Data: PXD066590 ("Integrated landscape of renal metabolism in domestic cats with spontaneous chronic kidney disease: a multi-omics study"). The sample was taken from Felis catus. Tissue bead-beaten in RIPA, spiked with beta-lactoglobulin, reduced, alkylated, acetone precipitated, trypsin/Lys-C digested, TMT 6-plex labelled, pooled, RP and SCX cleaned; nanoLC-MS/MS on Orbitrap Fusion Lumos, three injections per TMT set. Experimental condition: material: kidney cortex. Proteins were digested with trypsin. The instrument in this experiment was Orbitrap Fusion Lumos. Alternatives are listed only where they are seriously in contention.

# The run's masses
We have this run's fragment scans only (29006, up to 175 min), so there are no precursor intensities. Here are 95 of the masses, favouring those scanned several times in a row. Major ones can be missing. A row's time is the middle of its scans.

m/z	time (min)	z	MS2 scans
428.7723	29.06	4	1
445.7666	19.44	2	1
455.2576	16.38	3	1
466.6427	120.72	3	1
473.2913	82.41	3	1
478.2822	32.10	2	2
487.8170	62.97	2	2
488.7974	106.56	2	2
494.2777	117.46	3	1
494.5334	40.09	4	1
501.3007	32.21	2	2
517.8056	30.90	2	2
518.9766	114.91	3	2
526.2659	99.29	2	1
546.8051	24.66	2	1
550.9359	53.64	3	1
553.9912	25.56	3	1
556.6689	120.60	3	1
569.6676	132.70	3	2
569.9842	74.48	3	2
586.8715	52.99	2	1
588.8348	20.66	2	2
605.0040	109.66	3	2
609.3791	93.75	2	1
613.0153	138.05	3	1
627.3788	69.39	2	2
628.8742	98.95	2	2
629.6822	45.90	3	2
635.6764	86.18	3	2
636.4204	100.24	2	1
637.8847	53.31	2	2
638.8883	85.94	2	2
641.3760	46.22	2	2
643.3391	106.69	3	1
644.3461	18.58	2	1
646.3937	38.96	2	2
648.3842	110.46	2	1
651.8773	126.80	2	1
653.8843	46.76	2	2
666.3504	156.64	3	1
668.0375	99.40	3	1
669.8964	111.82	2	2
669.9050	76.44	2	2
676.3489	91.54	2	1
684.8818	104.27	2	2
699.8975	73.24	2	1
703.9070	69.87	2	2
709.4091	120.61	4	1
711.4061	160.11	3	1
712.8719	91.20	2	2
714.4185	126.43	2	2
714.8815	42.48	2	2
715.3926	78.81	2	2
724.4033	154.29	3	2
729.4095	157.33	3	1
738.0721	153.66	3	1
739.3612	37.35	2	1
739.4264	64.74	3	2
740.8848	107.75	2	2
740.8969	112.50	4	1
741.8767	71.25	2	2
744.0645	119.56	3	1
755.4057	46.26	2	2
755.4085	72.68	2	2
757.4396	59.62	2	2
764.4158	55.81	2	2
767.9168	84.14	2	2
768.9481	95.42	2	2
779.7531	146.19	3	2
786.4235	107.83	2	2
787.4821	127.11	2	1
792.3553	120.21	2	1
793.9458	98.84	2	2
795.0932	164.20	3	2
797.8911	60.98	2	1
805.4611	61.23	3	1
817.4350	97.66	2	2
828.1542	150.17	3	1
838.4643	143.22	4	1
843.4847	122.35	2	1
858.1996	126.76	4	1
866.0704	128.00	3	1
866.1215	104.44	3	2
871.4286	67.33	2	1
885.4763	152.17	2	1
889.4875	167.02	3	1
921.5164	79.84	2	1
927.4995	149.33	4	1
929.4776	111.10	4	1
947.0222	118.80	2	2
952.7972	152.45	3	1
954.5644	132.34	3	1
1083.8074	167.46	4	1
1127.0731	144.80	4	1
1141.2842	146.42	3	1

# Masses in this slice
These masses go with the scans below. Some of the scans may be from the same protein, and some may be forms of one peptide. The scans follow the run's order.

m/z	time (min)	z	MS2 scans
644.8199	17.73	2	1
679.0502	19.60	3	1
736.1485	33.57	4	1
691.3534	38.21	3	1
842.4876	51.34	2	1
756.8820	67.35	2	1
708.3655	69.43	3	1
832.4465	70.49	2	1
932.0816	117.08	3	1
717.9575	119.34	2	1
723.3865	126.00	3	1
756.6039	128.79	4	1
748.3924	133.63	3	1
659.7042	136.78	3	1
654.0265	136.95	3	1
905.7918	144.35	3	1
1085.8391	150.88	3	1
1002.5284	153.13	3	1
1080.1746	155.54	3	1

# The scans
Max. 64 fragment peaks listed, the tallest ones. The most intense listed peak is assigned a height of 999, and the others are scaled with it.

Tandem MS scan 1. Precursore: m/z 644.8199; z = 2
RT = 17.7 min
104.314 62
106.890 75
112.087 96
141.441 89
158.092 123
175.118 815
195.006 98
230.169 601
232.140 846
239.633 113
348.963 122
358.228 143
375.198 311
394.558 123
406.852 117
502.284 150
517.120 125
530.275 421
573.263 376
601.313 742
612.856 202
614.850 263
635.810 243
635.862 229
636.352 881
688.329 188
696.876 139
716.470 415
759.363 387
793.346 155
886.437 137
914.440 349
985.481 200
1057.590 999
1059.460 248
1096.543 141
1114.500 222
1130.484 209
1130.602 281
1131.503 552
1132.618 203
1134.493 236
Ions assigned: y_1+ (175.118) | b_5+ (601.313) | whole tag (230.169) | b_4+ (530.275) | y_7+ (759.363) | y_5-H2O+ (573.263) | b_8+ (914.440) | y_3+ (375.198) | precursor-H2O++ (635.810) | b_9+ (985.481) | y_6+ (688.329) | a_4+ (502.284) | y_1-NH3+ (158.092) | imm(R-NH3) (112.087)
Candidate: [+229.1629]-GGGEAPSEAER - secure
From: Paralemmin 3 (PALM3, A0ABI8ASW0)

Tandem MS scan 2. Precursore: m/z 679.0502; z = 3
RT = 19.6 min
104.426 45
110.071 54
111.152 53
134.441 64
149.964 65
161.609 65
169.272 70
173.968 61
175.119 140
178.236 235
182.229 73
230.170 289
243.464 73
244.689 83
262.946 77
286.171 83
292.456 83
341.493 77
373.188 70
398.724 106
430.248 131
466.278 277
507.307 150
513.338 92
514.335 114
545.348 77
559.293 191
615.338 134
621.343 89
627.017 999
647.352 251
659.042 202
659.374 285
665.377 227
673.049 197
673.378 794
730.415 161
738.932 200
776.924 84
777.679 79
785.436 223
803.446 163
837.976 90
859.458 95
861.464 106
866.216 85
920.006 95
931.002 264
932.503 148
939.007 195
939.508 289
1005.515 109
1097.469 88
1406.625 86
Ions assigned: precursor-NH3+++ (673.378) | whole tag (230.170) | y_4+ (466.278) | b_13++ (931.002) | b_10++ (785.436) | y_11++ (738.932) | precursor-H2O+++ (673.049) | b_3+ (559.293) | y_12++ (803.446) | y_11-NH3++ (730.415) | b_5++ (507.307) | y_1+ (175.119) | b_2+ (430.248) | y_9-NH3+ (1005.515) | y_7++ (398.724) | y_13-NH3++ (859.458) | b_10-NH3++ (776.924)
Candidate: [+229.1629]-AEEPK[+229.1629]PESSRPPPR - probable
From: Ubiquinone biosynthesis protein (COQ9, A0ABI7VW95)

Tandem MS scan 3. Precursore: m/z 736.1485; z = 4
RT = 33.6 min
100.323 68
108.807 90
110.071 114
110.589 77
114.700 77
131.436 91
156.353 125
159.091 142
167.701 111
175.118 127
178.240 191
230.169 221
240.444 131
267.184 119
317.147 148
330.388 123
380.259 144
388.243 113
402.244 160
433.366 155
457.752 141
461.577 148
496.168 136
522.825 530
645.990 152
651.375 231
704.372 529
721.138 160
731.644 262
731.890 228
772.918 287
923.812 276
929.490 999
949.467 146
Ions assigned: b_6++ (522.825) | b_10++ (772.918) | precursor-H2O++++ (731.644) | b_8++ (651.375) | precursor-NH3++++ (731.890) | whole tag (230.169) | y_3+ (402.244) | y_13++ (949.467) | b_3++ (380.259) | imm(W) (159.091) | y_1+ (175.118) | imm(H) (110.071)
Candidate: [+229.1629]-K[+229.1629]TAGIDEQENWHEGK[+229.1629]ENIR - probable
From: Cytosol aminopeptidase (LAP3, A0ABI7ZFA4)

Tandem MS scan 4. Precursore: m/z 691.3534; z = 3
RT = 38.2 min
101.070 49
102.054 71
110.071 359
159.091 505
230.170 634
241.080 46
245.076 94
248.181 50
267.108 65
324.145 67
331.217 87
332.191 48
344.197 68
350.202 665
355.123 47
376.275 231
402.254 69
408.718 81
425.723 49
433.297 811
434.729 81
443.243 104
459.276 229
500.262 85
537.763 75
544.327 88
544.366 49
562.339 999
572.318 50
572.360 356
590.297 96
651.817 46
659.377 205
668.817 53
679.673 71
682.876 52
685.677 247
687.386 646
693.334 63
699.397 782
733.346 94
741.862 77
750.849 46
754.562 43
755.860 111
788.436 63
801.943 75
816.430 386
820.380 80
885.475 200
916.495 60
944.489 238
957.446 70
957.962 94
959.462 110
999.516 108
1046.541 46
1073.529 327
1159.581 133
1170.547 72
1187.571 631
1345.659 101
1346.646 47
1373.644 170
Ions assigned: y_3+ (562.339) | y_2+ (433.297) | y_4+ (699.397) | y_4++ (350.202) | b_5+ (687.386) | whole tag (230.170) | b_9+ (1187.571) | imm(W) (159.091) | b_6+ (816.430) | imm(H) (110.071) | b_4+ (572.360) | b_8+ (1073.529) | precursor-NH3+++ (685.677) | b_7+ (944.489) | y_1+ (376.275) | b_3+ (459.276) | y_5+ (885.475) | b_10+ (1373.644) | a_9+ (1159.581) | b_11++ (755.860) | y_6+ (999.516) | y_5++ (443.243) | a_10+ (1345.659) | int DE (245.076) | y_3-H2O+ (544.327) | b_1+ (331.217) | y_6++ (500.262) | y_5-NH3++ (434.729) | b_12++ (820.380) | b_9-NH3+ (1170.547) | imm(E) (102.054) | b_2+ (402.254) | int WH (324.145) | int HE (267.108) | y_9++ (693.334) | a_6+ (788.436) | a_7+ (916.495) | a_4+ (544.366) | imm(Q) (101.070) | y_10++ (750.849)
Candidate: [+229.1629]-TAGIDEQENWHEGK[+229.1629] - secure
From: Cytosol aminopeptidase (LAP3, A0ABI7ZFA4)

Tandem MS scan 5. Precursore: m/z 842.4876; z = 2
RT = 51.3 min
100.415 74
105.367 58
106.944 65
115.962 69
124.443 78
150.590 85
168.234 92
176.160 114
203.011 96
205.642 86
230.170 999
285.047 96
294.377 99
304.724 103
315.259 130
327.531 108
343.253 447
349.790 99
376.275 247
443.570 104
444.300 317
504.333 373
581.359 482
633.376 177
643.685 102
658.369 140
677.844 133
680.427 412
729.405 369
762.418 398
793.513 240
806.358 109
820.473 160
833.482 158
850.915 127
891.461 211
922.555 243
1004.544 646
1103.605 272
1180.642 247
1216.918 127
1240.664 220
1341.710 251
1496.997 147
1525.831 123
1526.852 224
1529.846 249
Ions assigned: whole tag (230.170) | y_6+ (1004.544) | b_3+ (581.359) | b_1+ (343.253) | b_4+ (680.427) | y_4+ (762.418) | y_2+ (504.333) | b_2+ (444.300) | y_7+ (1103.605) | y_9+ (1341.710) | y_1+ (376.275) | b_8+ (1180.642) | b_6+ (922.555) | b_5+ (793.513) | y_8+ (1240.664) | y_5+ (891.461) | y_3+ (633.376) | precursor-H2O++ (833.482) | a_1+ (315.259)
Candidate: [+229.1629]-LTHVLEEEQK[+229.1629] - secure
From: Ubiquinone biosynthesis protein (COQ9, A0ABI7VW95)

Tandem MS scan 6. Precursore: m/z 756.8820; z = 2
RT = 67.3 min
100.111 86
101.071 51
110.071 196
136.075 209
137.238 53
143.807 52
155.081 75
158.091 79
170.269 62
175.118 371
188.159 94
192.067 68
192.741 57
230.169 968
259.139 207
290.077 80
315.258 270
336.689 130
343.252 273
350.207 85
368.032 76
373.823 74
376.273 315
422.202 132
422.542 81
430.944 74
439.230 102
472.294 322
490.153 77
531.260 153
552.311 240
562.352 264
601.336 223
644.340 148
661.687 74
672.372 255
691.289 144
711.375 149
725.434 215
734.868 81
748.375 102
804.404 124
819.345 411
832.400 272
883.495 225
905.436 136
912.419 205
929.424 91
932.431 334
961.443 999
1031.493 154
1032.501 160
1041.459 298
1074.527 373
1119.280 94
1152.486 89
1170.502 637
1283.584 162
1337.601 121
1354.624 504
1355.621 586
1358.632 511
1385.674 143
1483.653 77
Ions assigned: b_6+ (961.443) | whole tag (230.169) | y_9+ (1170.502) | b_7+ (1074.527) | y_1+ (175.118) | b_2+ (472.294) | y_8+ (1041.459) | b_1+ (343.252) | b_5+ (832.400) | a_1+ (315.258) | b_4+ (672.372) | y_4+ (552.311) | b_3+ (601.336) | imm(Y) (136.075) | y_2-NH3+ (259.139) | y_7+ (912.419) | y_3-NH3+ (422.202) | a_5+ (804.404) | y_3+ (439.230) | y_9-H2O+ (1152.486) | int C[+57.0215]E (290.077) | y_1-NH3+ (158.091) | int EEAC[+57.0215] (490.153)
Candidate: [+229.1629]-IEEAC[+57.0215]EIYTR - secure
From: NSF attachment protein alpha (NAPA, A0ABI8AB29)

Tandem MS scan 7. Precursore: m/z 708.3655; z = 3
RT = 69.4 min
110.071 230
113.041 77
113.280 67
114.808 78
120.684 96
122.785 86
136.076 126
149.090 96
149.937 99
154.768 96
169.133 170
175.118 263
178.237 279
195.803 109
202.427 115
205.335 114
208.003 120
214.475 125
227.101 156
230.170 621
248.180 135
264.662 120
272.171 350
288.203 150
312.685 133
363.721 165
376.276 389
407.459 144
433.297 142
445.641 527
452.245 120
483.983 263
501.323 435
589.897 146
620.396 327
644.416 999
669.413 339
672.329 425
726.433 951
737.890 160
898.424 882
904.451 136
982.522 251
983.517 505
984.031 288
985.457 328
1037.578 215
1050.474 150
Ions assigned: b_6+ (726.433) | y_8+ (898.424) | whole tag (230.170) | b_3+ (501.323) | y_6+ (672.329) | y_2+ (272.171) | b_5+ (669.413) | y_9+ (985.457) | y_1+ (175.118) | b_9+ (1037.578)
Candidate: [+229.1629]-ASLPAGPVDTSPESPSEPR - secure
From: Paralemmin 3 (PALM3, A0ABI8ASW0)

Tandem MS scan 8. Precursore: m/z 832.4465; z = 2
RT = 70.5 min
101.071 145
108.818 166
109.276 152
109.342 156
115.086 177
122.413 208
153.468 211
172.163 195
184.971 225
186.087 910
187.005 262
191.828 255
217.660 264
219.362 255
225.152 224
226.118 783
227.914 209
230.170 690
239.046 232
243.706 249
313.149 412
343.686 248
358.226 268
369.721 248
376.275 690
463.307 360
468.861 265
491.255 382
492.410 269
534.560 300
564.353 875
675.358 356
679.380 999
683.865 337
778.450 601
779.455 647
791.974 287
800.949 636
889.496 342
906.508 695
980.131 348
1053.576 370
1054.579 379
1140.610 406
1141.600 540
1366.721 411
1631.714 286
Ions assigned: nothing assigned
Candidate: not identified

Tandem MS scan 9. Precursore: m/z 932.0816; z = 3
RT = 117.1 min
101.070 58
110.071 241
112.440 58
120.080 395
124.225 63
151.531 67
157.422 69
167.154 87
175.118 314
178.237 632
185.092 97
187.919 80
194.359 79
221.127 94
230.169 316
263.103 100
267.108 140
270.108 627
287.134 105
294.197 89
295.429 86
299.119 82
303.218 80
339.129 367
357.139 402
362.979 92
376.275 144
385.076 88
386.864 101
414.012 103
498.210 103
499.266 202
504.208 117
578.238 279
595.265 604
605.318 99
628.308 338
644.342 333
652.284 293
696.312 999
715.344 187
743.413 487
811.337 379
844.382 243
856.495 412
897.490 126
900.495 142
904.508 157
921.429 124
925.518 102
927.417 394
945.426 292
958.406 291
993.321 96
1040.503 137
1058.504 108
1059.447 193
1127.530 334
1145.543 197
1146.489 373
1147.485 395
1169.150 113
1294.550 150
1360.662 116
Ions assigned: y_5+ (696.312) | int PGD (270.108) | y_4+ (595.265) | int SPGD (357.139) | imm(F) (120.080) | y_9+ M+1 (1147.485) | b_8-H2O+ (927.417) | y_6+ (811.337) | y_9+ (1146.489) | b_5+ (628.308) | b_10-H2O+ (1127.530) | y_1+ (175.118) | b_8+ (945.426) | y_7+ (958.406) | y_4-NH3+ (578.238) | b_7+ (844.382) | imm(H) (110.071) | b_4+ (499.266) | b_10+ (1145.543) | y_8+ (1059.447) | b_6+ (715.344) | int HE (267.108) | b_9-H2O+ (1040.503) | int PGDSF (504.208) | b_9+ (1058.504) | y_3+ (498.210) | int FD (263.103) | int SP (185.092)
Candidate: ITFHESETLSPGDSFSTFDTPYC[+57.0215]R - secure
From: Omega-amidase NIT2 (NIT2, A0ABI7X8I0)

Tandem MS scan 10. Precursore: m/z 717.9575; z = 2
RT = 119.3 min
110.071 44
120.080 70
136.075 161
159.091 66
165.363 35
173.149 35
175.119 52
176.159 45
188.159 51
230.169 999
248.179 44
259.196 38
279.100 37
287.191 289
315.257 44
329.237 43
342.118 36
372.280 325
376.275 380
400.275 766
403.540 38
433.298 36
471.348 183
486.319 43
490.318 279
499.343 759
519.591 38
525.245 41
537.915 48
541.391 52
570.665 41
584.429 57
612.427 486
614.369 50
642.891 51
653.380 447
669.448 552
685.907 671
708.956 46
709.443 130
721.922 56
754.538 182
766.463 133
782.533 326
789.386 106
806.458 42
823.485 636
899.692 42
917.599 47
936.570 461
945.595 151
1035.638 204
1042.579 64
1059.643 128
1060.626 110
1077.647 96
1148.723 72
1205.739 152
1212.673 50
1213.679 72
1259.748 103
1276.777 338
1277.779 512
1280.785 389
Ions assigned: whole tag (230.169) | b_2+ (400.275) | b_3+ (499.343) | y_5+ (823.485) | b_5+ (669.448) | b_4+ (612.427) | y_6+ (936.570) | y_3+ (653.380) | y_1+ (376.275) | b_6+ (782.533) | a_2+ (372.280) | b_1+ (287.191) | y_2+ (490.318) | y_7+ (1035.638) | a_3+ (471.348) | a_6+ (754.538) | imm(Y) (136.075) | b_7+ (945.595) | y_4+ (766.463) | precursor-NH3++ (709.443) | b_8+ (1059.643) | y_8+ (1148.723) | a_4+ (584.429) | a_7+ (917.599) | precursor-H2O++ (708.956) | y_5-NH3+ (806.458) | a_1+ (259.196)
Candidate: [+229.1629]-GLVLGIYNK[+229.1629] - secure
From: Cytosol aminopeptidase (LAP3, A0ABI7ZFA4)

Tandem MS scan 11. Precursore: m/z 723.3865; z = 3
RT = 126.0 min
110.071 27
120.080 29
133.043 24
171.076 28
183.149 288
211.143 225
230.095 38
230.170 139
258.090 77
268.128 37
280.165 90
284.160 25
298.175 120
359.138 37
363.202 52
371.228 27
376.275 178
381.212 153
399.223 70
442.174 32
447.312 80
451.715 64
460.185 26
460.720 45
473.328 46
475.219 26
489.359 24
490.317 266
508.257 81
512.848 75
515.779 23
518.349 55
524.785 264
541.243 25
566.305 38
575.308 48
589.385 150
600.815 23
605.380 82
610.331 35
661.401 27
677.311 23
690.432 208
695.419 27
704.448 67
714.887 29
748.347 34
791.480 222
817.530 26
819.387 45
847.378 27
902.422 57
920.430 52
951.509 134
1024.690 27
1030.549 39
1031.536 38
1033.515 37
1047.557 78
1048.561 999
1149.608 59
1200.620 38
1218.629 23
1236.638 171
Ions assigned: y_1+ (376.275) | whole tag (230.170) | y_4+ (605.380) | y_2+ (447.312) | y_5+ (704.448) | b_8-H2O+ (902.422) | y_3+ (518.349) | b_8+ (920.430) | b_7+ (819.387) | b_9+ (1033.515) | b_6+ (748.347) | y_6+ (817.530) | imm(C(cam)) (133.043) | b_5+ (677.311)
Candidate: [+229.1629]-ADM[+15.9949]GGAATIC[+57.0215]SAIVSAAK[+229.1629] - probable
From: Cytosol aminopeptidase (LAP3, A0ABI7ZFA4)

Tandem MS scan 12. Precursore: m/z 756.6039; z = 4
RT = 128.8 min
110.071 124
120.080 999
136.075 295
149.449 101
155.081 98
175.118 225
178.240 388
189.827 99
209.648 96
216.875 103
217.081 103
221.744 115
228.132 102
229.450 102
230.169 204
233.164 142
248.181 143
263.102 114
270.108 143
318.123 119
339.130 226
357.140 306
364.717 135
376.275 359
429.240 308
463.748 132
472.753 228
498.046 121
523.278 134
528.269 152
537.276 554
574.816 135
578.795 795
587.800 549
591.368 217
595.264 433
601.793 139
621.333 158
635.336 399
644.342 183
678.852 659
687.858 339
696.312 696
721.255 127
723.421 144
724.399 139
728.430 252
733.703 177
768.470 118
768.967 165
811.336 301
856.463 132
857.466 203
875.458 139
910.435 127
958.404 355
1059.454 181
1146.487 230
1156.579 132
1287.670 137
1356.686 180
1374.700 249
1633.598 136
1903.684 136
Against scan 9, this peptide measures about 229.16 Da heavier. Recurring here: that scan's y_1+, y_4+, y_5+, y_6+, y_7+, y_8+ and y_9+. Shifted by that mass: that scan's b_4+ to 728.430, b_5+ to 857.466, b_9+ to 1287.670, b_10+ to 1374.700.
Ions assigned: imm(F) (120.080) | b_8-H2O++ (578.795) | y_5+ (696.312) | b_10-H2O++ (678.852) | b_7++ (537.276) | b_8++ (587.800) | y_4+ (595.264) | b_9-H2O++ (635.336) | y_7+ (958.404) | b_10++ (687.858) | b_5++ (429.240) | int SPGD (357.140) | y_6+ (811.336) | imm(Y) (136.075) | b_4+ (728.430) | b_10+ (1374.700) | y_9+ (1146.487) | b_6++ (472.753) | y_1+ (175.118) | b_3+ (591.368) | whole tag (230.169) | b_5+ (857.466) | b_9++ (644.342) | y_8+ (1059.454) | b_10-H2O+ (1356.686) | b_7-H2O++ (528.269) | int PGD (270.108) | b_9+ (1287.670) | b_4++ (364.717) | b_8-H2O+ (1156.579) | b_6-H2O++ (463.748) | imm(H) (110.071) | y_2-NH3+ (318.123) | int FD (263.102) | int ES (217.081) | int PG (155.081)
Candidate: [+229.1629]-ITFHESETLSPGDSFSTFDTPYC[+57.0215]R - secure
From: Omega-amidase NIT2 (NIT2, A0ABI7X8I0)

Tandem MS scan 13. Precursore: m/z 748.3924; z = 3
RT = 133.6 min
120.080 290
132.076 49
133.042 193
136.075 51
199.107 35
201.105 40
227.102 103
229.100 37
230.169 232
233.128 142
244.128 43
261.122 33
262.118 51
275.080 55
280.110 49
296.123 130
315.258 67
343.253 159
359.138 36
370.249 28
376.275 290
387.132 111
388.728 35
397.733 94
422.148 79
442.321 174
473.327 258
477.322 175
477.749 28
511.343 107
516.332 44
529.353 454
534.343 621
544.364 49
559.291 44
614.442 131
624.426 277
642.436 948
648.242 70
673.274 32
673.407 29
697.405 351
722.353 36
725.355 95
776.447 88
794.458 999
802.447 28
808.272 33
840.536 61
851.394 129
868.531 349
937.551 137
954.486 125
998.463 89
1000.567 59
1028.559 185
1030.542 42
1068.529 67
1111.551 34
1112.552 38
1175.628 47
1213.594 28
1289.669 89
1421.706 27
Ions assigned: y_5+ (794.458) | b_4+ (642.436) | y_3+ (534.343) | b_3+ (529.353) | y_4+ (697.405) | b_6+ (868.531) | imm(F) (120.080) | y_1+ (376.275) | b_4-H2O+ (624.426) | whole tag (230.169) | imm(C(cam)) (133.042) | b_7+ (1028.559) | y_2+ (477.322) | b_2+ (442.321) | b_1+ (343.253) | int PY-CO (233.128) | a_4+ (614.442) | y_6+ (954.486) | int PEC[+57.0215] (387.132) | b_3-H2O+ (511.343) | int PE (227.102) | y_5++ (397.733) | b_9+ (1289.669) | y_5-H2O+ (776.447) | int C[+57.0215]FN (422.148) | int PEC[+57.0215]FN (648.242) | a_1+ (315.258) | y_7+ (1068.529) | a_6+ (840.536) | a_7+ (1000.567) | int NC[+57.0215] (275.080) | int FN (262.118) | imm(Y) (136.075) | b_8+ (1175.628) | y_3-H2O+ (516.332) | int PE-CO (199.107) | y_5-H2O++ (388.728) | int PEC[+57.0215]FNC[+57.0215] (808.272) | int PY (261.122) | y_6++ (477.749)
Candidate: [+229.1629]-IVSLPEC[+57.0215]FNC[+57.0215]PYGTK[+229.1629] - secure
From: Omega-amidase NIT2 (NIT2, A0ABI7X8I0)

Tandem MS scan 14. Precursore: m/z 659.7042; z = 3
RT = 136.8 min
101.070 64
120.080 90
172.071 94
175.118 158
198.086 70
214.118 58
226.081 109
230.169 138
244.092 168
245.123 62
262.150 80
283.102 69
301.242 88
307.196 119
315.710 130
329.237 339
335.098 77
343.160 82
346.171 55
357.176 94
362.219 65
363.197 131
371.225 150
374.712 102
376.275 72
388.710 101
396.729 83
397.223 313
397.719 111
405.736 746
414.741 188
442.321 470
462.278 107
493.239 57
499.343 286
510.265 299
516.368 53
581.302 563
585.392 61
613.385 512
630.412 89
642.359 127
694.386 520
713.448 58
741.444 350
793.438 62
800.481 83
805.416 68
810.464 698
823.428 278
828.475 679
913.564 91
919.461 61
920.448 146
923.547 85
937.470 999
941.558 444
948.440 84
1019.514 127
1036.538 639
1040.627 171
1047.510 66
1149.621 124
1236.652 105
Ions assigned: y_8+ (937.470) | b_6-H2O+ (810.464) | b_6+ (828.475) | y_9+ (1036.538) | y_5+ (581.302) | y_6+ (694.386) | b_4+ (613.385) | b_2+ (442.321) | b_7+ (941.558) | b_5+ (741.444) | b_1+ (329.237) | y_4+ (510.265) | b_3+ (499.343) | y_7+ (823.428) | b_8+ (1040.627) | int NE (244.092) | y_1+ (175.118) | y_8-NH3+ (920.448) | whole tag (230.169) | y_3+ (363.197) | y_9-NH3+ (1019.514) | y_10+ (1149.621) | int NE-H2O (226.081) | y_11+ (1236.652) | int NEL (357.176) | int GN (172.071) | a_7+ (913.564) | imm(F) (120.080) | a_1+ (301.242) | b_7-H2O+ (923.547) | a_6+ (800.481) | int VNE (343.160) | y_2+ (262.150) | y_7-H2O+ (805.416) | imm(Q) (101.070) | y_2-NH3+ (245.123) | y_8-H2O+ (919.461) | a_4+ (585.392) | int VN (214.118) | a_5+ (713.448) | y_4-NH3+ (493.239) | y_3-NH3+ (346.171)
Candidate: [+229.1629]-VIGNQSLVNELAFTSR - secure
From: Enoyl-CoA hydratase 1 (ECH1, A0ABI8AAK7)

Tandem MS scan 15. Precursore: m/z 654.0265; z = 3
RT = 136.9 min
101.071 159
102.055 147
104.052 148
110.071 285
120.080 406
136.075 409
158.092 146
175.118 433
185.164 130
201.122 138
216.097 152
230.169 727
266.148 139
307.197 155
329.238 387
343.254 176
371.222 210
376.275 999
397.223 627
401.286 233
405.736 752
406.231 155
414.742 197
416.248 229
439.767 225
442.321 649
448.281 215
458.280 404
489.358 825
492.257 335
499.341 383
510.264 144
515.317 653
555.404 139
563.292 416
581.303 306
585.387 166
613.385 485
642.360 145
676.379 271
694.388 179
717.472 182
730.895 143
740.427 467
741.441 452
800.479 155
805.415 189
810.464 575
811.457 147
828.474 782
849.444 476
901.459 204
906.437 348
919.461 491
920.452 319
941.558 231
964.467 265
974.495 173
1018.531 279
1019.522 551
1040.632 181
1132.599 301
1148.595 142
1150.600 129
Compared with scan 14, this peptide measures about 17.03 Da lighter. The peaks in common include scan 14's b_5+, b_6+, b_7+, b_8+, y_1+, y_4+, y_5+ and y_6+. Moved by the same mass: scan 14's y_8+ to 920.452, y_9+ to 1019.522, y_10+ to 1132.599.
Ions assigned: b_6+ (828.474) | whole tag (230.169) | b_2+ (442.321) | b_6-H2O+ (810.464) | y_9+ (1019.522) | b_4+ (613.385) | b_5+ (741.441) | y_1+ (175.118) | y_5-H2O+ (563.292) | imm(F) (120.080) | b_1+ (329.238) | b_3+ (499.341) | y_4-H2O+ (492.257) | y_8+ (920.452) | y_5+ (581.303) | y_10+ (1132.599) | y_6-H2O+ (676.379) | b_7+ (941.558) | y_7-H2O+ (805.415) | b_8+ (1040.632) | y_6+ (694.388) | a_4+ (585.387) | imm(Q) (101.071) | a_6+ (800.479) | int QS (216.097) | imm(E) (102.055) | b_6-NH3+ (811.457) | y_1-NH3+ (158.092) | y_4+ (510.264) | int SL (201.122)
Candidate: [+229.1629]-VIGNQSLVN[-17.0265]ELAFTSR - favoured
From: Enoyl-CoA hydratase 1 (ECH1, A0ABI8AAK7), if the peptide is right

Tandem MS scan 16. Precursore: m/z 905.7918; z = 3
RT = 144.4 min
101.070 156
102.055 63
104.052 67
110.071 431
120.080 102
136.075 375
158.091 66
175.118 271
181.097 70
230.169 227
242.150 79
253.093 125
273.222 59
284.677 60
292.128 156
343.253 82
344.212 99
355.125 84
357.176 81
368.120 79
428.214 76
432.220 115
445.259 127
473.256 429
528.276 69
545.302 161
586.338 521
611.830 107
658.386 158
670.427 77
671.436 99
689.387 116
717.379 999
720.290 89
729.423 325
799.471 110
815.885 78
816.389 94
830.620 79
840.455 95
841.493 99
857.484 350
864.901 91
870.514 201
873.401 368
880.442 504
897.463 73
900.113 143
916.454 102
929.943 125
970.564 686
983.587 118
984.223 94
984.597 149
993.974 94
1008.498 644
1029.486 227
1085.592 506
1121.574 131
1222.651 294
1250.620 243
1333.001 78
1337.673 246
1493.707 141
Ions assigned: b_4+ (717.379) | y_8+ (970.564) | b_6+ (1008.498) | b_3+ (586.338) | y_9+ (1085.592) | b_5+ (880.442) | imm(H) (110.071) | b_2+ (473.256) | imm(Y) (136.075) | b_12++ (873.401) | y_7+ (857.484) | y_6+ (729.423) | y_10+ (1222.651) | y_1+ (175.118) | y_11+ (1337.673) | b_8+ (1250.620) | whole tag (230.169) | b_15++ (1029.486) | y_4+ (545.302) | y_5+ (658.386) | int YQ (292.128) | imm(Q) (101.070) | precursor-NH3+++ (900.113) | b_10+ (1493.707) | b_7+ (1121.574) | a_2+ (445.259) | b_13++ (929.943) | int DH (253.093) | a_4+ (689.387) | y_3+ (432.220) | y_10++ (611.830) | b_1+ (344.212) | y_7-NH3+ (840.455) | b_14++ (993.974) | b_11++ M+1 (816.389) | int DLQ (357.176) | int QL (242.150) | int DHD (368.120) | b_11++ (815.885) | int DLQA (428.214) | y_4-NH3+ (528.276) | imm(M) (104.052) | y_1-NH3+ (158.091) | imm(E) (102.055)
Candidate: [+229.1629]-NELMYQLEQDHDLQAILQER - secure
From: RNA helicase (DHX9, A0ABI7WE28)

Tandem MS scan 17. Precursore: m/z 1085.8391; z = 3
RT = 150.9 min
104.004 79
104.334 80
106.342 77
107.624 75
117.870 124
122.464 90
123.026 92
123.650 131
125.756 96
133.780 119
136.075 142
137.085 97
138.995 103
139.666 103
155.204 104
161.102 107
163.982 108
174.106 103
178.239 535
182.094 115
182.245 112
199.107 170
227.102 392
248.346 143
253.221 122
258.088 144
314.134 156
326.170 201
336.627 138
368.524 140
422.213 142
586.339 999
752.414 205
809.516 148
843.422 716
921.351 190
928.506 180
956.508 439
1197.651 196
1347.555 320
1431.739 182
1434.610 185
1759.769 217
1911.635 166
Ions assigned: b_3+ (586.339) | b_5+ (843.422) | b_6+ (956.508) | y_16-CH4SO+ (1759.769) | int PEV (326.170) | b_8+ (1197.651) | y_8-CH4SO+ (921.351) | b_10+ (1431.739) | a_6+ (928.506) | int PDT (314.134) | imm(Y) (136.075)
Candidate: [+229.1629]-NLEPC[+57.0215]LQIYAPEVSPDTIM[+15.9949]EC[+57.0215]AMGDR at M+1 - outside chance; else [+229.1629]-NLEPC[+57.0215]LQIYAPEVSPDTIMEC[+57.0215]AM[+15.9949]GDR at M+1 - outside chance
From: Gamma-interferon-inducible lysosomal thiol reductase (IFI30, A0ABI8AEH2), if the peptide is right

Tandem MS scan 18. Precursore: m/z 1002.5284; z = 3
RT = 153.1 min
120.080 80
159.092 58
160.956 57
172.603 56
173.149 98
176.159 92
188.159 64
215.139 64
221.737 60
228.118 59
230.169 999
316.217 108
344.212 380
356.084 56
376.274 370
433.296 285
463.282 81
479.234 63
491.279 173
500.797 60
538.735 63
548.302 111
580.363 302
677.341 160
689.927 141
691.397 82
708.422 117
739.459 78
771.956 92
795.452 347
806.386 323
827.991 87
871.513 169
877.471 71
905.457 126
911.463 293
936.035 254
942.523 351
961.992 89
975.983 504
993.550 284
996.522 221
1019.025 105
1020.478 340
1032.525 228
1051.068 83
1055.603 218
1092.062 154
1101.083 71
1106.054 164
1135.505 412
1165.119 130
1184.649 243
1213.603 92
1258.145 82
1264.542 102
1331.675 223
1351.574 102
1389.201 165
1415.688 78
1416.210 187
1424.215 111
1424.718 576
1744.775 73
Ions assigned: whole tag (230.169) | b_13++ (975.983) | b_8+ (1135.505) | b_1+ (344.212) | y_1+ (376.274) | y_6+ (942.523) | y_5+ (795.452) | b_7+ (1020.478) | b_5+ (806.386) | y_3+ (580.363) | b_12++ (911.463) | y_2+ (433.296) | y_13++ (993.550) | y_12++ (936.035) | y_8+ (1184.649) | b_14++ (1032.525) | y_19++ (1331.675) | precursor-H2O+++ (996.522) | y_7+ (1055.603) | b_2+ (491.279) | y_11++ (871.513) | b_15++ (1106.054) | b_4+ (677.341) | y_16++ (1165.119) | b_6+ (905.457) | y_4+ (708.422) | b_3+ (548.302) | a_1+ (316.217) | b_9+ (1264.542) | b_10+ (1351.574) | b_17++ (1213.603) | y_10++ (827.991) | y_14++ (1051.068) | y_4-NH3+ (691.397) | y_18++ (1258.145) | a_2+ (463.282) | imm(F) (120.080)
Candidate: [+229.1629]-NFGEEVDDESLK[+229.1629]ELFSQFGK[+229.1629] - secure
From: a variant or close relative of Polyadenylate-binding protein (PABPC1, A0ABI7ZEA1)

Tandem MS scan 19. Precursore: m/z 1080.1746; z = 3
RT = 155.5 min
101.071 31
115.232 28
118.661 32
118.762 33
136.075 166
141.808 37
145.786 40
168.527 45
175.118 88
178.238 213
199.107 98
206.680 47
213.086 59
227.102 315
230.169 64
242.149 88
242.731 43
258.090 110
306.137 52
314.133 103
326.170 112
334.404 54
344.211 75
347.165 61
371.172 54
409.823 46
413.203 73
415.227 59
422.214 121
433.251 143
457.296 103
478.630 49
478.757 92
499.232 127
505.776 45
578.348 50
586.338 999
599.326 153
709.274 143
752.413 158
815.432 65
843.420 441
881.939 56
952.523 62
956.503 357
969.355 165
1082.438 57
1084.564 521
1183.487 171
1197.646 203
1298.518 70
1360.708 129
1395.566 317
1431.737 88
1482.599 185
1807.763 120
Ions assigned: b_3+ (586.338) | b_7+ (1084.564) | b_5+ (843.420) | b_6+ (956.503) | y_12+ (1395.566) | int EP (227.102) | b_8+ (1197.646) | y_13+ (1482.599) | y_10+ (1183.487) | imm(Y) (136.075) | y_8+ (969.355) | y_6+ (709.274) | b_9+ (1360.708) | int PC[+57.0215]LQ (499.232) | y_16+ (1807.763) | int PEV (326.170) | int PC[+57.0215] (258.090) | b_2+ (457.296) | int PDT (314.133) | int EP-CO (199.107) | y_1+ (175.118) | int LQ (242.149) | b_10+ (1431.737) | b_1+ (344.211) | int PEVS (413.203) | y_11+ (1298.518) | whole tag (230.169) | y_3+ (347.165) | int PD (213.086) | y_9+ (1082.438) | int PC[+57.0215]L (371.172) | imm(Q) (101.071)
Candidate: [+229.1629]-NLEPC[+57.0215]LQIYAPEVSPDTIMEC[+57.0215]AMGDR - secure
From: Gamma-interferon-inducible lysosomal thiol reductase (IFI30, A0ABI8AEH2)

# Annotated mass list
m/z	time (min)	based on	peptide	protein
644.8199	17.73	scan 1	[+229.1629]-GGGEAPSEAER	PALM3
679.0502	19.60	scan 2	[+229.1629]-AEEPK[+229.1629]PESSRPPPR	COQ9
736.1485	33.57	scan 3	[+229.1629]-K[+229.1629]TAGIDEQENWHEGK[+229.1629]ENIR	LAP3
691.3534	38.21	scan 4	[+229.1629]-TAGIDEQENWHEGK[+229.1629]	LAP3
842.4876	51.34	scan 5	[+229.1629]-LTHVLEEEQK[+229.1629]	COQ9
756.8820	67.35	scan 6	[+229.1629]-IEEAC[+57.0215]EIYTR	NAPA
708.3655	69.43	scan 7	[+229.1629]-ASLPAGPVDTSPESPSEPR	PALM3
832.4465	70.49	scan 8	unknown	-
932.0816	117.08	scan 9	ITFHESETLSPGDSFSTFDTPYC[+57.0215]R	NIT2
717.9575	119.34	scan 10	[+229.1629]-GLVLGIYNK[+229.1629]	LAP3
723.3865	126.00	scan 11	[+229.1629]-ADM[+15.9949]GGAATIC[+57.0215]SAIVSAAK[+229.1629]	LAP3
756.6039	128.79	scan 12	[+229.1629]-ITFHESETLSPGDSFSTFDTPYC[+57.0215]R	NIT2
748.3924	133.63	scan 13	[+229.1629]-IVSLPEC[+57.0215]FNC[+57.0215]PYGTK[+229.1629]	NIT2
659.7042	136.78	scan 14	[+229.1629]-VIGNQSLVNELAFTSR	ECH1
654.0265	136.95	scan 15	[+229.1629]-VIGNQSLVN[-17.0265]ELAFTSR (uncertain)	ECH1, if the peptide is right
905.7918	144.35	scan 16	[+229.1629]-NELMYQLEQDHDLQAILQER	DHX9
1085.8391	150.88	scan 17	[+229.1629]-NLEPC[+57.0215]LQIYAPEVSPDTIM[+15.9949]EC[+57.0215]AMGDR at M+1 (only a guess)	IFI30, if the peptide is right
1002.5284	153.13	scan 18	[+229.1629]-NFGEEVDDESLK[+229.1629]ELFSQFGK[+229.1629]	a variant or close relative of PABPC1
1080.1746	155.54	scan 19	[+229.1629]-NLEPC[+57.0215]LQIYAPEVSPDTIMEC[+57.0215]AMGDR	IFI30

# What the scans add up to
- Scans 1 and 7: 2 peptides of Paralemmin 3 (PALM3, A0ABI8ASW0). These scans cover residues 157-175 and 525-535 of its 743 residues.
- Scans 2 and 5: 2 peptides of Ubiquinone biosynthesis protein (COQ9, A0ABI7VW95). These scans cover residues 202-215 and 291-300 of its 452 residues.
- Scans 3, 4, 10 and 11: 4 peptides of Cytosol aminopeptidase (LAP3, A0ABI7ZFA4). These scans cover residues 35-43, 104-122 and 304-321 of its 519 residues.
- Scans 9, 12 and 13: 2 peptides of Omega-amidase NIT2 (NIT2, A0ABI7X8I0). These scans cover residues 36-50 and 122-145 of its 274 residues.